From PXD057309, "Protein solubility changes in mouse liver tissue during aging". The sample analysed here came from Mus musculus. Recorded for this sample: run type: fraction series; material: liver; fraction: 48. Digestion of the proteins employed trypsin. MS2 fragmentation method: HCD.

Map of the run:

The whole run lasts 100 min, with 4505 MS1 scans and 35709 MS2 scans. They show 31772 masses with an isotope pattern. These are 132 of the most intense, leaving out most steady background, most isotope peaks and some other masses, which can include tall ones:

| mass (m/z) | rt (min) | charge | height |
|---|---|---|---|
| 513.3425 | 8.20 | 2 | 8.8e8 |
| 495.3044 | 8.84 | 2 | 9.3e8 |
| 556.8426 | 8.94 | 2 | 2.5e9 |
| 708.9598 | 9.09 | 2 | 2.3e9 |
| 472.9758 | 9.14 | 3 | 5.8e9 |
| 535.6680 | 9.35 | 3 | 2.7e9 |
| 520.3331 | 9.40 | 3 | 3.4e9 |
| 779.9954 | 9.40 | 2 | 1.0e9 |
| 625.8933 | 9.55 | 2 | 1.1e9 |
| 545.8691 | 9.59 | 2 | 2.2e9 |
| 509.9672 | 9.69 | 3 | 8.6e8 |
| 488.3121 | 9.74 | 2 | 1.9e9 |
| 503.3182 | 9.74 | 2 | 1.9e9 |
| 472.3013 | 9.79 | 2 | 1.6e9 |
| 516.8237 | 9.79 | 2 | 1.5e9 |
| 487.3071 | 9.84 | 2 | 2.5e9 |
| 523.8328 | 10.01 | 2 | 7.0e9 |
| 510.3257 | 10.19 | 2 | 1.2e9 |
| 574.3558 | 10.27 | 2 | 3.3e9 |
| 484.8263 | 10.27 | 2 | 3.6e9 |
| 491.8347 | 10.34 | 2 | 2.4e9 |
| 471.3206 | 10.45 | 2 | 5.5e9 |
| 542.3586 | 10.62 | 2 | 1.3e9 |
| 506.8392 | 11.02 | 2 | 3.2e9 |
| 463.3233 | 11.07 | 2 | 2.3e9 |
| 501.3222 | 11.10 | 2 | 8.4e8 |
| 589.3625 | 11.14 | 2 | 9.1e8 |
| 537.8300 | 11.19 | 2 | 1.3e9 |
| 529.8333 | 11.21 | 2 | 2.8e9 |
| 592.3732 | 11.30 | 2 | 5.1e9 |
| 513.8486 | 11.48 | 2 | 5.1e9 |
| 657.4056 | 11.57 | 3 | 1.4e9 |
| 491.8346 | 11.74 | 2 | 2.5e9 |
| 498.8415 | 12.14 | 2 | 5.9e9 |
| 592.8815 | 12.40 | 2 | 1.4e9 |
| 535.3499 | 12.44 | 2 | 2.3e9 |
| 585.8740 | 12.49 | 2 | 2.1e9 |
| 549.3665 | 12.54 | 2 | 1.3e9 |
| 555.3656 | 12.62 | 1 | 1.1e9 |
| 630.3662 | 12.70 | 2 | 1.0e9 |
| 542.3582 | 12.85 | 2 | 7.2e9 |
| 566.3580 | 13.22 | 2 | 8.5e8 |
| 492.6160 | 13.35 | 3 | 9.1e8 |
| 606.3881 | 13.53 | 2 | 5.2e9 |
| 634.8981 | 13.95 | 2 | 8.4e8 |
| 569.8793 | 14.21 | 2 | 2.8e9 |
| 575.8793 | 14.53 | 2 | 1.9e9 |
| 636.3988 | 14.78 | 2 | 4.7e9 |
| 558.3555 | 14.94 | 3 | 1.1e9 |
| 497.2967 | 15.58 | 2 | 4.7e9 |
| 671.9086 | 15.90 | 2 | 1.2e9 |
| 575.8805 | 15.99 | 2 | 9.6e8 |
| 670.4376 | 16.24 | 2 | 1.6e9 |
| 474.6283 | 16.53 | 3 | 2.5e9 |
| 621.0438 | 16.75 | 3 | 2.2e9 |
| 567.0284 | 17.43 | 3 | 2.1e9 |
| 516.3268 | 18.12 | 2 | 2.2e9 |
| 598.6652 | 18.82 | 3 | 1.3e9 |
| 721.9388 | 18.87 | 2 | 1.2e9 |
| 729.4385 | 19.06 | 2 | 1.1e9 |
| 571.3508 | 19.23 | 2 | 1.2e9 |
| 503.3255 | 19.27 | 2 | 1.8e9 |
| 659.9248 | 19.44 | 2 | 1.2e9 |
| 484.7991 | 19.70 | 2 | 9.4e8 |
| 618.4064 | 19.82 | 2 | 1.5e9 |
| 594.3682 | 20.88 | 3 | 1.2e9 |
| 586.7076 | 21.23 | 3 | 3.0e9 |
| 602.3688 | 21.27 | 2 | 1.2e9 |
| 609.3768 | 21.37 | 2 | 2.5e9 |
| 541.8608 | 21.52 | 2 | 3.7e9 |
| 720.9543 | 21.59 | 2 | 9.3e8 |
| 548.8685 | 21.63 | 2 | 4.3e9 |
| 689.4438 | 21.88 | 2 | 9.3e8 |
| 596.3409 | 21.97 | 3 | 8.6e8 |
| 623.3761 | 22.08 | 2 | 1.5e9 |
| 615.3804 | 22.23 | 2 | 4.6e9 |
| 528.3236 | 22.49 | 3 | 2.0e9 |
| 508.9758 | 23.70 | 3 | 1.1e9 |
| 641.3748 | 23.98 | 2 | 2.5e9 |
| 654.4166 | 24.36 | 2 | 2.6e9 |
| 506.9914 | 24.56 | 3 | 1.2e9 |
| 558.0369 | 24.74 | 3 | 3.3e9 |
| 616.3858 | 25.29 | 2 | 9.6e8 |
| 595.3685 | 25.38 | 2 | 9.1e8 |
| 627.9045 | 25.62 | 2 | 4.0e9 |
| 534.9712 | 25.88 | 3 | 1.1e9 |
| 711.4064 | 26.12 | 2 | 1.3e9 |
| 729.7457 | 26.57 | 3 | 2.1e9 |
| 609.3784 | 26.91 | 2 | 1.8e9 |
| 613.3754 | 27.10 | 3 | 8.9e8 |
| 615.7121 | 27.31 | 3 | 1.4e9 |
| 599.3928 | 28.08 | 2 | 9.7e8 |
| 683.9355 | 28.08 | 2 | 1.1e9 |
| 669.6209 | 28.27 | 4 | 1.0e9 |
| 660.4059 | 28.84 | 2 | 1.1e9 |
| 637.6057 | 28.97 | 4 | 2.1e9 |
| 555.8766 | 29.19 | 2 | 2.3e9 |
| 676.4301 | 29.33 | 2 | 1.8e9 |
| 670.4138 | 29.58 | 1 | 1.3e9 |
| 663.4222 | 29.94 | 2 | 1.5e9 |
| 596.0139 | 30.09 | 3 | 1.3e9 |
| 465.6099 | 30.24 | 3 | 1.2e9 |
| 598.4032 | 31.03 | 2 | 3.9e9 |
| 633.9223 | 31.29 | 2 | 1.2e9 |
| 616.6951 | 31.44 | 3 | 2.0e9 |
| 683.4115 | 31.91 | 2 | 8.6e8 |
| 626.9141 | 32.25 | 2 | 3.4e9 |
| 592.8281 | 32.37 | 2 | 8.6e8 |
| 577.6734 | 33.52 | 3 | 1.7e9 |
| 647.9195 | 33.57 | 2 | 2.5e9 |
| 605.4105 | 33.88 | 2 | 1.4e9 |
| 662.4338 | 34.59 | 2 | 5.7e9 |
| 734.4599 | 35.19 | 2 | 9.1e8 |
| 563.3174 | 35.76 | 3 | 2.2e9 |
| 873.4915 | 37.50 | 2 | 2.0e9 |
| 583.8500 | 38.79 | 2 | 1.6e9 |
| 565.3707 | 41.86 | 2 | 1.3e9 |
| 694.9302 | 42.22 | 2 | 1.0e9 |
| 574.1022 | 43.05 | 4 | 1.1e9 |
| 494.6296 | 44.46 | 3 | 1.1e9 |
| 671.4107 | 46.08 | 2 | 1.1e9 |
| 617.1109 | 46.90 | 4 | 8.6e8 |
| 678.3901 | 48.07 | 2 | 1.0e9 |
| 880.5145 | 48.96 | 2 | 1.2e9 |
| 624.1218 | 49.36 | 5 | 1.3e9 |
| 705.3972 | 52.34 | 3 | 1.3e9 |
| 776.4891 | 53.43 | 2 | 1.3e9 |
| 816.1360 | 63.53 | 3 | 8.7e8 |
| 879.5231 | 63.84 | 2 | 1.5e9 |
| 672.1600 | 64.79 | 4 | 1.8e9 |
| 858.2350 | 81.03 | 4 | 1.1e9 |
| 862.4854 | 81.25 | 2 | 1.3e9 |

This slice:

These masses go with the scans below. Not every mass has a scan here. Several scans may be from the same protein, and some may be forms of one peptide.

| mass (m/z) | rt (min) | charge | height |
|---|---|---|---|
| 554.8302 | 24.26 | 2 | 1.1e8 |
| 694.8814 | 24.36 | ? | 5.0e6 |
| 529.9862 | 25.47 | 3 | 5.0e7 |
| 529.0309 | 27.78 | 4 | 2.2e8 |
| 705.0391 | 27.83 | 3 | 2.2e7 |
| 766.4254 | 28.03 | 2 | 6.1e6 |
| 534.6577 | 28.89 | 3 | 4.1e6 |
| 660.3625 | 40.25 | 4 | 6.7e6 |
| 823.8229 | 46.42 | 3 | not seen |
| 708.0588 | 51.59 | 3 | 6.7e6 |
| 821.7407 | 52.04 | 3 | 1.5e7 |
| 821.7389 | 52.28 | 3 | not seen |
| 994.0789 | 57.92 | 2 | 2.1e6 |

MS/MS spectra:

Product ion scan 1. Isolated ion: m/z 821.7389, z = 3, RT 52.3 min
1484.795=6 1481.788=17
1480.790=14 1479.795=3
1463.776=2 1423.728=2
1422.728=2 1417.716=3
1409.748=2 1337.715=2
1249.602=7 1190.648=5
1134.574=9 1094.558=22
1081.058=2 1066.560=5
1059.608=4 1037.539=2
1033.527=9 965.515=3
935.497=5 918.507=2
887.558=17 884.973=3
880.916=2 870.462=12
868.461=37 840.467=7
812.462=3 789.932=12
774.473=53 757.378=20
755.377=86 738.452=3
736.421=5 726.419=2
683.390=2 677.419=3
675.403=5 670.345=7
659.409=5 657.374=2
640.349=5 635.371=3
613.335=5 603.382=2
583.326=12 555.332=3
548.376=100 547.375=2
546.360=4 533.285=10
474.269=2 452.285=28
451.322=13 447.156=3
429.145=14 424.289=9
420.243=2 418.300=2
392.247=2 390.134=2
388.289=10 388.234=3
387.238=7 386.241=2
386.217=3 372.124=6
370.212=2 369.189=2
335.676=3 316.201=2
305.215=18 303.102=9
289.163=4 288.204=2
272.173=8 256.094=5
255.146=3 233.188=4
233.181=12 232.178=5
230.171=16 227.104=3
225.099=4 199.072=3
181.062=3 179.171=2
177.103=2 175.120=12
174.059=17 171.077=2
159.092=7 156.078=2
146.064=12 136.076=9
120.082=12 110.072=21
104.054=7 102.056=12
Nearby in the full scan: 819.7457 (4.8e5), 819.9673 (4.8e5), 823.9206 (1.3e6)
Fragment matches:
* 175.12 = y1 +R
* 272.17 = y2 +P
* 386.22 = y3 +N
* 533.29 = y4 +F
* 670.35 = y5 +H
* 335.68 = y5^2+
* 757.38 = y6 +S
* 870.46 = y7 +L
* 1033.53 = y8 +Y
* 1134.57 = y9 +T
* 1249.60 = y10 +D
* 884.97 = y12^2+ +SK[+304.2071]
* 935.50 = y13^2+ +T
* 1037.54 = y15^2+ +GF
* 1081.06 = y16^2+ +S
* 174.06 = b1 +[+42.0106]-M
* 303.10 = b2 +E
* 390.13 = b3 +S
* 447.16 = b4 +G
* 255.15 = y2-NH3
* 369.19 = y3-NH3
* 372.12 = b3-H2O
* 429.15 = b4-H2O
* 146.06 = a1
* 635.37 = SK[+304.2071]D internal
* 736.42 = TSK[+304.2071]D internal
* 102.06 = Imm-E
* 104.05 = Imm-M
* 110.07 = Imm-H
* 120.08 = Imm-F
* 136.08 = Imm-Y
* 305.22 = whole tag
Interpretation: [+42.0106]-MESGFTSK[+304.2071]DTYLSHFNPR
Match confidence: high
Apparently also in the isolation window: [+304.2071]-FMGDLPEPK[+304.2071], charge 2, m/z 821.47; its peaks: y1 451.32, y2 548.38, b2 583.33, b3 640.35, y3 677.42, b4 755.38, y4 774.47, b5 868.46, y5 887.56, b6 965.52, y7 1059.61, b7 1094.56, y8 1190.65

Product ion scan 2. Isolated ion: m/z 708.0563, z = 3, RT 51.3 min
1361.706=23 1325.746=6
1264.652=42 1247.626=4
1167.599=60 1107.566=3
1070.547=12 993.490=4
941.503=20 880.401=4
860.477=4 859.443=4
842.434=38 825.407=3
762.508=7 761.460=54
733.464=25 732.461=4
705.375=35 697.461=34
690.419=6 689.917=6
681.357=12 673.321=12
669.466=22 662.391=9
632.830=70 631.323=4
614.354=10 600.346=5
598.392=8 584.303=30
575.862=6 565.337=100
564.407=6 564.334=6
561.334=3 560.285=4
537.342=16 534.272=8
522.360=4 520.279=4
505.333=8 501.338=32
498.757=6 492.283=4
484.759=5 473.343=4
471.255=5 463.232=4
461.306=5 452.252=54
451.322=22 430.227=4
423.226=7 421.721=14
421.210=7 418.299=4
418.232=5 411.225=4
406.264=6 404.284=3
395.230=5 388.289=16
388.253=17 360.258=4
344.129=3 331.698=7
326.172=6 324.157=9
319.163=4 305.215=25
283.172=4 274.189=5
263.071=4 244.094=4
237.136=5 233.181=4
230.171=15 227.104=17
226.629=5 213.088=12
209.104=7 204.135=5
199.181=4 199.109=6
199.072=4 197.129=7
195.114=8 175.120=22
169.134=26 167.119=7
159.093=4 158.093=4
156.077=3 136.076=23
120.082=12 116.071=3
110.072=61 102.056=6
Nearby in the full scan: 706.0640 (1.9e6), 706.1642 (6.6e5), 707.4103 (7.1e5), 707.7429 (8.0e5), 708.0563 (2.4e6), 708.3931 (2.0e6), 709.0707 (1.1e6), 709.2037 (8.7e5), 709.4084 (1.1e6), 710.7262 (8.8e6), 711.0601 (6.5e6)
Fragment matches:
* 175.12 = y1 +R
* 705.38 = y6
* 842.43 = y7 +H
* 421.72 = y7^2+
* 941.50 = y8 +V
* 471.26 = y8^2+
* 1070.55 = y9 +E
* 1167.60 = y10 +P
* 584.30 = y10^2+
* 1264.65 = y11 +P
* 632.83 = y11^2+
* 1361.71 = y12 +P
* 681.36 = y12^2+
* 452.25 = b1 +[+304.2071]-M[+15.9949]
* 565.34 = b2 +L
* 662.39 = b3 +P
* 761.46 = b4 +V
* 158.09 = y1-NH3
* 825.41 = y7-NH3
* 1247.63 = y11-NH3
* 501.34 = b2-CH4SO
* 598.39 = b3-CH4SO
* 697.46 = b4-CH4SO
* 537.34 = a2
* 733.46 = a4
* 167.12 = PP-CO internal
* 169.13 = PV-CO internal
* 195.11 = PP internal
* 197.13 = PV internal
* 199.11 = PE-CO internal
* 209.10 = HA internal
* 227.10 = PE internal
* 237.14 = VH internal
* 324.16 = PPE internal
* 326.17 = PEV internal
* 421.21 = PPPE internal
* 423.23 = PPEV internal
* 463.23 = PEVH internal
* 520.28 = PPPEV internal
* 534.27 = PEVHA internal
* 560.29 = PPEVH internal
* 631.32 = PPEVHA internal
* 102.06 = Imm-E
* 110.07 = Imm-H
* 305.22 = whole tag
Interpretation: [+304.2071]-M[+15.9949]LPVPPPEVHASMQLR
Match confidence: high

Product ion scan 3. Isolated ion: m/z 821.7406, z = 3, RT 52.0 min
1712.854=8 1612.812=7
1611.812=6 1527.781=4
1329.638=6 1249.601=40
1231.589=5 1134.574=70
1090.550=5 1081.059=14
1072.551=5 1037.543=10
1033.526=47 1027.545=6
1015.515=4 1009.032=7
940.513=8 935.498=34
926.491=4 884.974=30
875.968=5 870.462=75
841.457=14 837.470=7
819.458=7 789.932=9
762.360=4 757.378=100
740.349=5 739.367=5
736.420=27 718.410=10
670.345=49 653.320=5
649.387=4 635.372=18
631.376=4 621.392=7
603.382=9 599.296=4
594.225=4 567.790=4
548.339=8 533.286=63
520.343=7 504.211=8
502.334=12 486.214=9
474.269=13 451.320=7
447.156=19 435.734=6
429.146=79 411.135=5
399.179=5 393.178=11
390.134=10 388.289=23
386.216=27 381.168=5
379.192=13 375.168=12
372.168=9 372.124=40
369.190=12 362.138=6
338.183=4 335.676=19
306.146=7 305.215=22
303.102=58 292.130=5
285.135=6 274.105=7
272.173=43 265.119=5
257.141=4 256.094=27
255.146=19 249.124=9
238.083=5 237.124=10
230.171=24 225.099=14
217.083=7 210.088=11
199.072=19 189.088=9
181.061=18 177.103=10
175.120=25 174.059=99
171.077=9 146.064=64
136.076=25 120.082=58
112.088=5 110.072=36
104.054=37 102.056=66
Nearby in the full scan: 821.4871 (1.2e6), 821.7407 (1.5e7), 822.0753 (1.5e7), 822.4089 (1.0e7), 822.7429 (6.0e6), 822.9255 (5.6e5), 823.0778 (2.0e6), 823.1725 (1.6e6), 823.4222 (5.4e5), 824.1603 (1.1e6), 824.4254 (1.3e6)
The same precursor as scan 1 and at about the same time. The peaks in common include scan 1's y7, y8, y9, y10, y12^2+, y13^2+, y15^2+ and y16^2+.
Fragment matches:
* 175.12 = y1 +R
* 272.17 = y2 +P
* 386.22 = y3 +N
* 533.29 = y4 +F
* 670.35 = y5 +H
* 335.68 = y5^2+
* 757.38 = y6 +S
* 379.19 = y6^2+
* 870.46 = y7 +L
* 435.73 = y7^2+
* 1033.53 = y8 +Y
* 1134.57 = y9 +T
* 567.79 = y9^2+
* 1249.60 = y10 +D
* 841.46 = y11^2+ +K[+304.2071]
* 884.97 = y12^2+ +S
* 935.50 = y13^2+ +T
* 1009.03 = y14^2+ +F
* 1037.54 = y15^2+ +G
* 1081.06 = y16^2+ +S
* 174.06 = b1 +[+42.0106]-M
* 303.10 = b2 +E
* 390.13 = b3 +S
* 447.16 = b4 +G
* 594.23 = b5 +F
* 1329.64 = b9
* 255.15 = y2-NH3
* 369.19 = y3-NH3
* 653.32 = y5-NH3
* 739.37 = y6-H2O
* 740.35 = y6-NH3
* 1015.52 = y8-H2O
* 1231.59 = y10-H2O
* 875.97 = y12-H2O^2+
* 926.49 = y13-H2O^2+
* 1072.55 = y16-NH3^2+
* 372.12 = b3-H2O
* 429.15 = b4-H2O
* 599.30 = b8-NH3^2+
* 146.06 = a1
* 362.14 = a3
* 171.08 = TS-H2O internal
* 189.09 = TS internal
* 199.07 = ES-H2O internal
* 217.08 = ES internal
* 225.10 = SH internal
* 237.12 = TY-CO internal
* 249.12 = FT internal
* 256.09 = ESG-H2O internal
* 257.14 = HF-CO internal
* 265.12 = TY internal
* 274.11 = ESG internal
* 285.14 = HF internal
* 292.13 = SGF internal
* 306.15 = GFT internal
* 338.18 = LSH internal
* 372.17 = SHF internal
* 393.18 = SGFT internal
* 399.18 = HFN internal
* 486.21 = SHFN internal
* 502.33 = SK[+304.2071]-H2O internal
* 520.34 = SK[+304.2071] internal
* 548.34 = K[+304.2071]D internal
* 603.38 = TSK[+304.2071]-H2O internal
* 621.39 = TSK[+304.2071] internal
* 631.38 = K[+304.2071]DT-H2O internal
* 635.37 = SK[+304.2071]D internal
* 649.39 = K[+304.2071]DT internal
* 736.42 = TSK[+304.2071]D internal
* 102.06 = Imm-E
* 104.05 = Imm-M
* 110.07 = Imm-H
* 112.09 = Imm-R-NH3
* 120.08 = Imm-F
* 136.08 = Imm-Y
* 305.22 = whole tag
Interpretation: [+42.0106]-MESGFTSK[+304.2071]DTYLSHFNPR
Match confidence: high

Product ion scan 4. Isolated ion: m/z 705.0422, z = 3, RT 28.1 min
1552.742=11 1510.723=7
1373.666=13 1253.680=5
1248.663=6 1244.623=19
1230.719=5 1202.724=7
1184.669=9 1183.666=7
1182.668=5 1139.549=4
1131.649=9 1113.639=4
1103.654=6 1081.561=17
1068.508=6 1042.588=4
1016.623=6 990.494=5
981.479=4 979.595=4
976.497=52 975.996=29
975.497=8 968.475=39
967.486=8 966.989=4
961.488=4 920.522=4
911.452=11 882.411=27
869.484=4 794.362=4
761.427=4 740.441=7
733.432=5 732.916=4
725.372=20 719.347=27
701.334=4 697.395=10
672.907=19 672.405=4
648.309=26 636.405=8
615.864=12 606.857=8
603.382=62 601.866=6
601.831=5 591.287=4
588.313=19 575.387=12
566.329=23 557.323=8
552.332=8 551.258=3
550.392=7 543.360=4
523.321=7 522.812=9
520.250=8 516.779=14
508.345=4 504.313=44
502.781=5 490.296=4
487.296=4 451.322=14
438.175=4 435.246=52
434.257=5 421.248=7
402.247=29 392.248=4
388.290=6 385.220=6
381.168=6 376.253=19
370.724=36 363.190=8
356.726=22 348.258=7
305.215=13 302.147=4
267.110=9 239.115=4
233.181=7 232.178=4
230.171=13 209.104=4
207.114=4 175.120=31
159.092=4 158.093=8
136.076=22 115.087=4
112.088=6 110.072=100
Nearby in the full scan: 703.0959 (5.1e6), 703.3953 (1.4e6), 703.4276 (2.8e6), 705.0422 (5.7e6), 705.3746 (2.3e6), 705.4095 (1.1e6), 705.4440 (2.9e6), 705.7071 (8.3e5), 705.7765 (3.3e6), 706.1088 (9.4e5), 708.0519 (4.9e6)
Fragment matches:
* 175.12 = y1 +R
* 402.25 = y3 +NI
* 588.31 = y5 +AD
* 725.37 = y6 +H
* 363.19 = y6^2+
* 911.45 = y7 +W
* 968.48 = y8 +G
* 1081.56 = y9 +L
* 1244.62 = y10 +Y
* 1373.67 = y11 +E
* 1510.72 = y12 +H
* 376.25 = b1 +[+304.2071]-A
* 504.31 = b2 +Q
* 603.38 = b3 +V
* 740.44 = b4 +H
* 370.72 = b4^2+
* 869.48 = b5 +E
* 435.25 = b5^2+
* 516.78 = b6^2+ +Y
* 601.83 = b8^2+ +LG
* 158.09 = y1-NH3
* 385.22 = y3-NH3
* 961.49 = b14-NH3^2+
* 348.26 = a1
* 575.39 = a3
* 209.10 = HA internal
* 239.12 = HE-CO internal
* 267.11 = HE internal
* 381.17 = GWH internal
* 438.18 = HADN internal
* 110.07 = Imm-H
* 112.09 = Imm-R-NH3
* 136.08 = Imm-Y
* 159.09 = Imm-W
* 305.22 = whole tag
Interpretation: [+304.2071]-AQVHEYLGWHADNIR
Match confidence: high
Apparently also in the isolation window: [+304.2071]-VRPASSAASVYAGAGGSGSR, charge 3, m/z 704.71; its peaks: y6 520.25, y7 591.29, y8 648.31, y9 719.35, y10 882.41, y11 981.48, y12 1068.51, b9 1131.65, y13 1139.55, b10 1230.72, y18 1552.74

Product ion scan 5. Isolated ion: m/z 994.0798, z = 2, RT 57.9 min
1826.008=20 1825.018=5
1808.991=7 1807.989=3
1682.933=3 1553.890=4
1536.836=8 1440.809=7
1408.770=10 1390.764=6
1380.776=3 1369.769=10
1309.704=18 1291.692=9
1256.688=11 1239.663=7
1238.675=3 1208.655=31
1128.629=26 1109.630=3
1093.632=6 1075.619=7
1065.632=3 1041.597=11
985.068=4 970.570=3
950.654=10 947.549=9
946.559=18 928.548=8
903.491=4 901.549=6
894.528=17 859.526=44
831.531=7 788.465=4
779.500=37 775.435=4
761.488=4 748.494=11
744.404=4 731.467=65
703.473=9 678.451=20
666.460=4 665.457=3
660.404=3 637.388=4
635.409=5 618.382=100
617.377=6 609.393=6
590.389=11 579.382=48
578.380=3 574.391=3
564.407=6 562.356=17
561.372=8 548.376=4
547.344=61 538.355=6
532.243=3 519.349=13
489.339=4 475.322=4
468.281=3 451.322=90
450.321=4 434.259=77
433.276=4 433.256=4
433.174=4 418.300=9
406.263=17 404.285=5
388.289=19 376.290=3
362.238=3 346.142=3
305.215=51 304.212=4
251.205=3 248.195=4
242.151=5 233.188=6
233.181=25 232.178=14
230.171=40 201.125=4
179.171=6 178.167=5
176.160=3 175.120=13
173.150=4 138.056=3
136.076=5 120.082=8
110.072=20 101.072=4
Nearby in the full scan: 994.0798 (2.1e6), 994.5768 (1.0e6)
Fragment matches:
* 451.32 = y1 +K[+304.2071]
* 579.38 = y2 +Q
* 678.45 = y3 +V
* 779.50 = y4 +T
* 894.53 = y5 +D
* 1041.60 = y6 +F
* 1128.63 = y7 +S
* 1256.69 = y8 +Q
* 1369.77 = y9 +L
* 1440.81 = y10 +A
* 1553.89 = y11 +L
* 434.26 = b1 +[+304.2071]-E
* 547.34 = b2 +L
* 618.38 = b3 +A
* 731.47 = b4 +L
* 859.53 = b5 +Q
* 946.56 = b6 +S
* 1093.63 = b7 +F
* 1208.66 = b8 +D
* 1309.70 = b9 +T
* 1408.77 = b10 +V
* 1536.84 = b11 +Q
* 561.37 = y2-H2O
* 562.36 = y2-NH3
* 761.49 = y4-H2O
* 1238.68 = y8-H2O
* 1239.66 = y8-NH3
* 928.55 = b6-H2O
* 1075.62 = b7-H2O
* 1291.69 = b9-H2O
* 1390.76 = b10-H2O
* 406.26 = a1
* 519.35 = a2
* 590.39 = a3
* 703.47 = a4
* 831.53 = a5
* 1065.63 = a7
* 1380.78 = a10
* 985.07 = p-H2O^2+
* 201.13 = TV internal
* 242.15 = LQ internal
* 101.07 = Imm-Q
* 120.08 = Imm-F
* 305.22 = whole tag
Interpretation: [+304.2071]-ELALQSFDTVQK[+304.2071]
Match confidence: high
Apparently also in the isolation window: [+304.2071]-GLNADQLSMLGEK[+304.2071], charge 2, m/z 992.56; its peaks: b2 475.32, y3 637.39, b4 660.40, b5 775.44, b6 903.49

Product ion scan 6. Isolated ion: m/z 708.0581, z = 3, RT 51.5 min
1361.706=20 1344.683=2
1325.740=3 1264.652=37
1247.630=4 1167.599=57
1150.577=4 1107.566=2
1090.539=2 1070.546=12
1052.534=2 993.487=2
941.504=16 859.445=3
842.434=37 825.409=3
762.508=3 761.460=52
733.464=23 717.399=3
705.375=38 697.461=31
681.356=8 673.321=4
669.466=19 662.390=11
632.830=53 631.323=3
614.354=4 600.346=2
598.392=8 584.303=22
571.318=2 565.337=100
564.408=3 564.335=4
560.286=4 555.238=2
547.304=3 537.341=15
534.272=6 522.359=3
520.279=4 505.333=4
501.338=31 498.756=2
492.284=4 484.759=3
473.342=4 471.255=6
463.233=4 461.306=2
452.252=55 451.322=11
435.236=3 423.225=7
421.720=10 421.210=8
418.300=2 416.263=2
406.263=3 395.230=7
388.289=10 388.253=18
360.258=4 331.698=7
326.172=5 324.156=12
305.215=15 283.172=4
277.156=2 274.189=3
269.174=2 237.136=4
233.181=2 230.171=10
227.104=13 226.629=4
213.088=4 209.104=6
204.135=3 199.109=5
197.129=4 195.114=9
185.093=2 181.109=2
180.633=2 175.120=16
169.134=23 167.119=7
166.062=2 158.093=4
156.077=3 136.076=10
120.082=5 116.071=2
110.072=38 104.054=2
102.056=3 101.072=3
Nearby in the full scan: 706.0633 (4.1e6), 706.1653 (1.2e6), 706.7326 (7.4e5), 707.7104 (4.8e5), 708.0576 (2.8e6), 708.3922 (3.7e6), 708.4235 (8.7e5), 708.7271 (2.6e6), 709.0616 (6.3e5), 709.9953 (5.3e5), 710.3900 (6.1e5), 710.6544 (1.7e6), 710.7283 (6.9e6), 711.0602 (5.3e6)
Same precursor as scan 2 and at about the same time. The peaks in common include scan 2's y8^2+, y9, y10, y10^2+, y11, y11^2+, y12 and y12^2+.
Fragment matches:
* 175.12 = y1 +R
* 416.26 = y3 +QL
* 547.30 = y4 +M
* 705.38 = y6 +AS
* 842.43 = y7 +H
* 421.72 = y7^2+
* 941.50 = y8 +V
* 471.26 = y8^2+
* 1070.55 = y9 +E
* 1167.60 = y10 +P
* 584.30 = y10^2+
* 1264.65 = y11 +P
* 632.83 = y11^2+
* 1361.71 = y12 +P
* 681.36 = y12^2+
* 452.25 = b1 +[+304.2071]-M[+15.9949]
* 565.34 = b2 +L
* 662.39 = b3 +P
* 761.46 = b4 +V
* 158.09 = y1-NH3
* 825.41 = y7-NH3
* 1052.53 = y9-H2O
* 1150.58 = y10-NH3
* 1247.63 = y11-NH3
* 1344.68 = y12-NH3
* 501.34 = b2-CH4SO
* 598.39 = b3-CH4SO
* 697.46 = b4-CH4SO
* 537.34 = a2
* 733.46 = a4
* 167.12 = PP-CO internal
* 169.13 = PV-CO internal
* 181.11 = HA-CO internal
* 195.11 = PP internal
* 197.13 = PV internal
* 199.11 = PE-CO internal
* 209.10 = HA internal
* 227.10 = PE internal
* 237.14 = VH internal
* 324.16 = PPE internal
* 326.17 = PEV internal
* 421.21 = PPPE internal
* 423.23 = PPEV internal
* 463.23 = PEVH internal
* 520.28 = PPPEV internal
* 534.27 = PEVHA internal
* 560.29 = PPEVH internal
* 631.32 = PPEVHA internal
* 101.07 = Imm-Q
* 102.06 = Imm-E
* 104.05 = Imm-M
* 110.07 = Imm-H
* 305.22 = whole tag
Interpretation: [+304.2071]-M[+15.9949]LPVPPPEVHASMQLR
Match confidence: high

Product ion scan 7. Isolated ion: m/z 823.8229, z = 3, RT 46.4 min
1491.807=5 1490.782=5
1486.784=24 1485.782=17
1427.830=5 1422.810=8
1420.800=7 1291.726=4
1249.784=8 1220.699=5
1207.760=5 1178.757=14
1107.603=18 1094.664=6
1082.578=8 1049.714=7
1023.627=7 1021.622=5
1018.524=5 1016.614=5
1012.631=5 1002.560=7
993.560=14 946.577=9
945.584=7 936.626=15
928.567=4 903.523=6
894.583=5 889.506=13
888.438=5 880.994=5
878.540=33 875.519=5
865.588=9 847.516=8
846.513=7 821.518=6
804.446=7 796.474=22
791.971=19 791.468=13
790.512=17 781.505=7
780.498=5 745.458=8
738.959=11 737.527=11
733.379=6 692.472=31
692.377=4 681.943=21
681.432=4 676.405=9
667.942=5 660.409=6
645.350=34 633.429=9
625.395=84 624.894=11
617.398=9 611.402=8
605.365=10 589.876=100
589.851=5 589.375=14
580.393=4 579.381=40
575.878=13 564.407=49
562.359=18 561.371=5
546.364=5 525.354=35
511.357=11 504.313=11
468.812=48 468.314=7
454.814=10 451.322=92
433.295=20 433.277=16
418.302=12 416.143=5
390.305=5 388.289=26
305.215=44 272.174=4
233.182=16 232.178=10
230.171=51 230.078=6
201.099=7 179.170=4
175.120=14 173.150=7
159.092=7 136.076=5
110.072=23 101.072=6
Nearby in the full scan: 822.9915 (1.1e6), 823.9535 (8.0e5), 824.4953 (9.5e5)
Fragment matches:
* 451.32 = y1 +K[+304.2071]
* 579.38 = y2 +Q
* 692.47 = y3 +L
* 821.52 = y4 +E
* 878.54 = y5 +G
* 993.56 = y6 +D
* 1107.60 = y7 +N
* 1220.70 = y8 +L
* 1291.73 = y9 +A
* 737.53 = b1 +[+304.2071]-K[+304.2071]
* 865.59 = b3 +GA
* 433.30 = b3^2+
* 936.63 = b4 +A
* 468.81 = b4^2+
* 1049.71 = b5 +I
* 525.35 = b5^2+
* 1178.76 = b6 +E
* 589.88 = b6^2+
* 1249.78 = b7 +A
* 625.40 = b7^2+
* 681.94 = b8^2+ +L
* 738.96 = b9^2+ +N
* 796.47 = b10^2+ +D
* 889.51 = b12^2+ +GE
* 561.37 = y2-H2O
* 562.36 = y2-NH3
* 880.99 = b12-NH3^2+
* 230.08 = ND internal
* 416.14 = NDGE internal
* 101.07 = Imm-Q
* 305.22 = whole tag
Interpretation: [+304.2071]-K[+304.2071]GAAIEALNDGELQK[+304.2071]
Match confidence: high

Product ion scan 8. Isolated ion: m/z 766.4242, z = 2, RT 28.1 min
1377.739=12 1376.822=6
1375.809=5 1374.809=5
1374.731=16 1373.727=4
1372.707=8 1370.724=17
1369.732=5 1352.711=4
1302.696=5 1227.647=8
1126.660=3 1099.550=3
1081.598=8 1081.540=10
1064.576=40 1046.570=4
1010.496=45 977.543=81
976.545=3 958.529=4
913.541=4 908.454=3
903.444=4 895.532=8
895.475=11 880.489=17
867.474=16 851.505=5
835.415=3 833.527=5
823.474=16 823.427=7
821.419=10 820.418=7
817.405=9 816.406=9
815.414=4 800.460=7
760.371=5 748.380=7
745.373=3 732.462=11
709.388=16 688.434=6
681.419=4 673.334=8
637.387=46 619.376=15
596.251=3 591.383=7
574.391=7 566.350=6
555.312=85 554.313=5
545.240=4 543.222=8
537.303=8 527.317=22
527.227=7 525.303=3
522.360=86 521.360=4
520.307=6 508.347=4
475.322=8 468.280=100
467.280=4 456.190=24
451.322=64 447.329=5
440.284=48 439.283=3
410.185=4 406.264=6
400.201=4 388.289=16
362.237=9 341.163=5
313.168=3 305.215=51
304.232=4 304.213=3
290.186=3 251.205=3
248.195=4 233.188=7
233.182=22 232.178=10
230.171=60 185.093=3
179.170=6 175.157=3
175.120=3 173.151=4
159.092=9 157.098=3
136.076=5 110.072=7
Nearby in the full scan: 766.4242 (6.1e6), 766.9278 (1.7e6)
Fragment matches:
* 451.32 = y1 +K[+304.2071]
* 522.36 = y2 +A
* 637.39 = y3 +D
* 823.47 = y4 +W
* 880.49 = y5 +G
* 977.54 = y6 +P
* 1064.58 = y7 +S
* 468.28 = b1 +[+304.2071]-Y
* 555.31 = b2 +S
* 709.39 = b4 +PG
* 895.48 = b5 +W
* 1010.50 = b6 +D
* 1081.54 = b7 +A
* 619.38 = y3-H2O
* 1046.57 = y7-H2O
* 537.30 = b2-H2O
* 440.28 = a1
* 527.32 = a2
* 867.47 = a5
* 157.10 = SP-CO internal
* 185.09 = SP internal
* 341.16 = PGW internal
* 456.19 = PGWD internal
* 527.23 = PGWDA internal
* 136.08 = Imm-Y
* 159.09 = Imm-W
* 305.22 = whole tag
Interpretation: [+304.2071]-YSPGWDAK[+304.2071]
Match confidence: fairly high
Apparently also in the isolation window: [+304.2071]-TGGVLYADK[+304.2071], charge 2, m/z 766.46; its peaks: b3 520.31, y2 566.35, b5 732.46, b6 895.53, y5 913.54, b8 1081.60

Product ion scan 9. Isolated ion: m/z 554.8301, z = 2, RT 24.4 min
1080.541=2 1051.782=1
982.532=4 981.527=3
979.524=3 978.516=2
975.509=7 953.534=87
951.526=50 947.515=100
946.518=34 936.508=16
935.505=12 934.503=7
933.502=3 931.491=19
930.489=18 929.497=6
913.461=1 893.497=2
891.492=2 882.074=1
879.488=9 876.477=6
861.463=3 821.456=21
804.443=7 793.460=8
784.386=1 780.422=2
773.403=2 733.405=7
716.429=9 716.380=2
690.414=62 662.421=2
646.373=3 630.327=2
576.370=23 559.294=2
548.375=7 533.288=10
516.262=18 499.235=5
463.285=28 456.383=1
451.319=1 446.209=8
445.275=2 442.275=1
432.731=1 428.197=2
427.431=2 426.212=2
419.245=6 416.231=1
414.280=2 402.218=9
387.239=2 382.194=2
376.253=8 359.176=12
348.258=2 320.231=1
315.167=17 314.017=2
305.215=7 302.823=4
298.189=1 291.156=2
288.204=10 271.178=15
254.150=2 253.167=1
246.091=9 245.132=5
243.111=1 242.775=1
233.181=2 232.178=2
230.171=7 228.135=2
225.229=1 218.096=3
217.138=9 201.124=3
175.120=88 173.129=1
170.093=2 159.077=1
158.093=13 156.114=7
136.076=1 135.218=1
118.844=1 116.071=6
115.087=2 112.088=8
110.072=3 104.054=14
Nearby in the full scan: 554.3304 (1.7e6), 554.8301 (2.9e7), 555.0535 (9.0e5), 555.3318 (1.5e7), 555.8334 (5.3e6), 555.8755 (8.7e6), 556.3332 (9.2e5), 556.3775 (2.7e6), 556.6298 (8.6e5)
Fragment matches:
* 175.12 = y1 +R
* 288.20 = y2 +L
* 419.25 = y3 +M
* 533.29 = y4 +N
* 646.37 = y5 +I
* 733.41 = y6 +S
* 376.25 = b1 +[+304.2071]-A
* 463.29 = b2 +S
* 576.37 = b3 +I
* 690.41 = b4 +N
* 821.46 = b5 +M
* 158.09 = y1-NH3
* 271.18 = y2-NH3
* 402.22 = y3-NH3
* 516.26 = y4-NH3
* 716.38 = y6-NH3
* 445.28 = b2-H2O
* 348.26 = a1
* 548.38 = a3
* 662.42 = a4
* 793.46 = a5
* 315.17 = SIN internal
* 359.18 = INM internal
* 446.21 = SINM internal
* 104.05 = Imm-M
* 112.09 = Imm-R-NH3
* 305.22 = whole tag
Interpretation: [+304.2071]-ASINMLR
Match confidence: high

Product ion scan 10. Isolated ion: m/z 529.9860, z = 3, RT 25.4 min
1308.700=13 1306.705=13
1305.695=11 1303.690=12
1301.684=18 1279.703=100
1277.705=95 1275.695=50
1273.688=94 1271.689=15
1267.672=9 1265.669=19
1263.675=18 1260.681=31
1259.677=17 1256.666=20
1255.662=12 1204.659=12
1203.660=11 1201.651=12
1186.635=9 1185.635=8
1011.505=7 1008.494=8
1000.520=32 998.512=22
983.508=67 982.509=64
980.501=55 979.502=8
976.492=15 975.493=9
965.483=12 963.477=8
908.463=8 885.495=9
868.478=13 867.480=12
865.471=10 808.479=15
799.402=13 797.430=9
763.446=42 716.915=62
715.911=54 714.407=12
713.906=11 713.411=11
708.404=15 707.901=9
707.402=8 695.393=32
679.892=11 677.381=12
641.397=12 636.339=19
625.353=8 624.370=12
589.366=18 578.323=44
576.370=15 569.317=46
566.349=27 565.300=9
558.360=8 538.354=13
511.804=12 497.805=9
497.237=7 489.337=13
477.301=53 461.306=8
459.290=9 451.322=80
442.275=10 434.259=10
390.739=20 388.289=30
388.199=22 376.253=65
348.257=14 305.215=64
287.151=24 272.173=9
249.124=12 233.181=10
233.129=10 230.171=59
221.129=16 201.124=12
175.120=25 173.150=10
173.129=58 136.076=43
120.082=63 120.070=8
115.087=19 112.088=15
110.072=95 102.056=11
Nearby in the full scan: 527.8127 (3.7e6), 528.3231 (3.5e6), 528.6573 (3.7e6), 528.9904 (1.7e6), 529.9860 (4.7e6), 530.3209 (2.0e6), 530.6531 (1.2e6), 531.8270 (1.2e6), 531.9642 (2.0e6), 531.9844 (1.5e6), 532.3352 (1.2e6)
Fragment matches:
* 451.32 = y1 +K[+304.2071]
* 566.35 = y2 +D
* 695.39 = y3 +E
* 808.48 = y4 +I
* 376.25 = b1 +[+304.2071]-A
* 477.30 = b2 +T
* 624.37 = b3 +F
* 390.74 = b4^2+ +R
* 511.80 = b6^2+ +IE
* 569.32 = b7^2+ +D
* 677.38 = y3-H2O
* 459.29 = b2-H2O
* 763.45 = b4-NH3
* 348.26 = a1
* 102.06 = Imm-E
* 112.09 = Imm-R-NH3
* 120.08 = Imm-F
* 305.22 = whole tag
Interpretation: [+304.2071]-ATFRIEDK[+304.2071]
Match confidence: high

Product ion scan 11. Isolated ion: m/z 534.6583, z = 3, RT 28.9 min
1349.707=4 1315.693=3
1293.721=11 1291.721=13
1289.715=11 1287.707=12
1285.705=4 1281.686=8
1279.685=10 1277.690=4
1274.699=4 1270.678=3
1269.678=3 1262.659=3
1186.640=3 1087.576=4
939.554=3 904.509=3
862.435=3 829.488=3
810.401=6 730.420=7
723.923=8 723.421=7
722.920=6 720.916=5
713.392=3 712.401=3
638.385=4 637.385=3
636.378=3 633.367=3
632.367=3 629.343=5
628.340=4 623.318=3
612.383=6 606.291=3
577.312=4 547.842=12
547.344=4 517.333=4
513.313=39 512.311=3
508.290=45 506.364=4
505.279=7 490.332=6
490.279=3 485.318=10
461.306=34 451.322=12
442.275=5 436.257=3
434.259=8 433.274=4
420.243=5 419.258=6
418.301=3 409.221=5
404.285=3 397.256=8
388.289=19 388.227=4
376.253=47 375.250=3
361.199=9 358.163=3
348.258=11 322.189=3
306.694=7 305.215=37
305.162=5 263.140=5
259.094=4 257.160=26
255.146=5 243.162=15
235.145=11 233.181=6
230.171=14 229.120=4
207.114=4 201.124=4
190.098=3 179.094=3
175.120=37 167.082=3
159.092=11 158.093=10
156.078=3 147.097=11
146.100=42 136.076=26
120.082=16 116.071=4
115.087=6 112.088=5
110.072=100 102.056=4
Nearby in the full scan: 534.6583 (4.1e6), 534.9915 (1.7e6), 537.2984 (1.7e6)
Fragment matches:
* 175.12 = y1 +R
* 322.19 = y2 +F
* 409.22 = y3 +S
* 508.29 = y4 +V
* 623.32 = y5 +D
* 434.26 = b1 +[+304.2071]-E
* 547.34 = b2 +L
* 490.33 = b3^2+ +K[+304.2071]
* 547.84 = b4^2+ +D
* 158.09 = y1-NH3
* 305.16 = y2-NH3
* 490.28 = y4-H2O
* 606.29 = y5-NH3
* 102.06 = Imm-E
* 112.09 = Imm-R-NH3
* 120.08 = Imm-F
* 305.22 = whole tag
Interpretation: [+304.2071]-ELK[+304.2071]DVSFR
Match confidence: high

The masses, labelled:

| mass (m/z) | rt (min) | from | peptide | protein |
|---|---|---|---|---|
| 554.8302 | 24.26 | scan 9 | [+304.2071]-ASINMLR | Rpl7 |
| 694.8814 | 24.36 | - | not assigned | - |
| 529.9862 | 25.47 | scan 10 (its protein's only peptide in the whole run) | [+304.2071]-ATFRIEDK[+304.2071] | Ccs (rests on one peptide) |
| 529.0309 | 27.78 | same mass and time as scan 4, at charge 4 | [+304.2071]-AQVHEYLGWHADNIR | Gstt2 |
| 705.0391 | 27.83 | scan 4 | [+304.2071]-AQVHEYLGWHADNIR | Gstt2 |
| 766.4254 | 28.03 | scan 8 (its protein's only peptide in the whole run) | [+304.2071]-YSPGWDAK[+304.2071] | Rdh5 (rests on one peptide) |
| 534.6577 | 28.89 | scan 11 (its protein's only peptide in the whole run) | [+304.2071]-ELK[+304.2071]DVSFR | Xrcc4 (rests on one peptide) |
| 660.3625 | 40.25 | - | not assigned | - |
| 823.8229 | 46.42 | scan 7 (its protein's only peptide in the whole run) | [+304.2071]-K[+304.2071]GAAIEALNDGELQK[+304.2071] | St13 (rests on one peptide) |
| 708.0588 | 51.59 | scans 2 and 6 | [+304.2071]-M[+15.9949]LPVPPPEVHASMQLR | Gstt2 |
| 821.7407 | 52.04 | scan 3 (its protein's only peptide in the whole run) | [+42.0106]-MESGFTSK[+304.2071]DTYLSHFNPR | Nnmt (rests on one peptide) |
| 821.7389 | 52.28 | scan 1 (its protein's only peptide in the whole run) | [+42.0106]-MESGFTSK[+304.2071]DTYLSHFNPR | Nnmt (rests on one peptide) |
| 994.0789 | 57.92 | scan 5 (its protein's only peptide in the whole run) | [+304.2071]-ELALQSFDTVQK[+304.2071] | Ddx31 (rests on one peptide) |

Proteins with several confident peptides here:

- Scans 2, 4 and 6: 2 peptides of Glutathione S-transferase theta-2 (Gstt2, Q61133). These scans cover residues 93-107 and 224-239 of its 244 residues.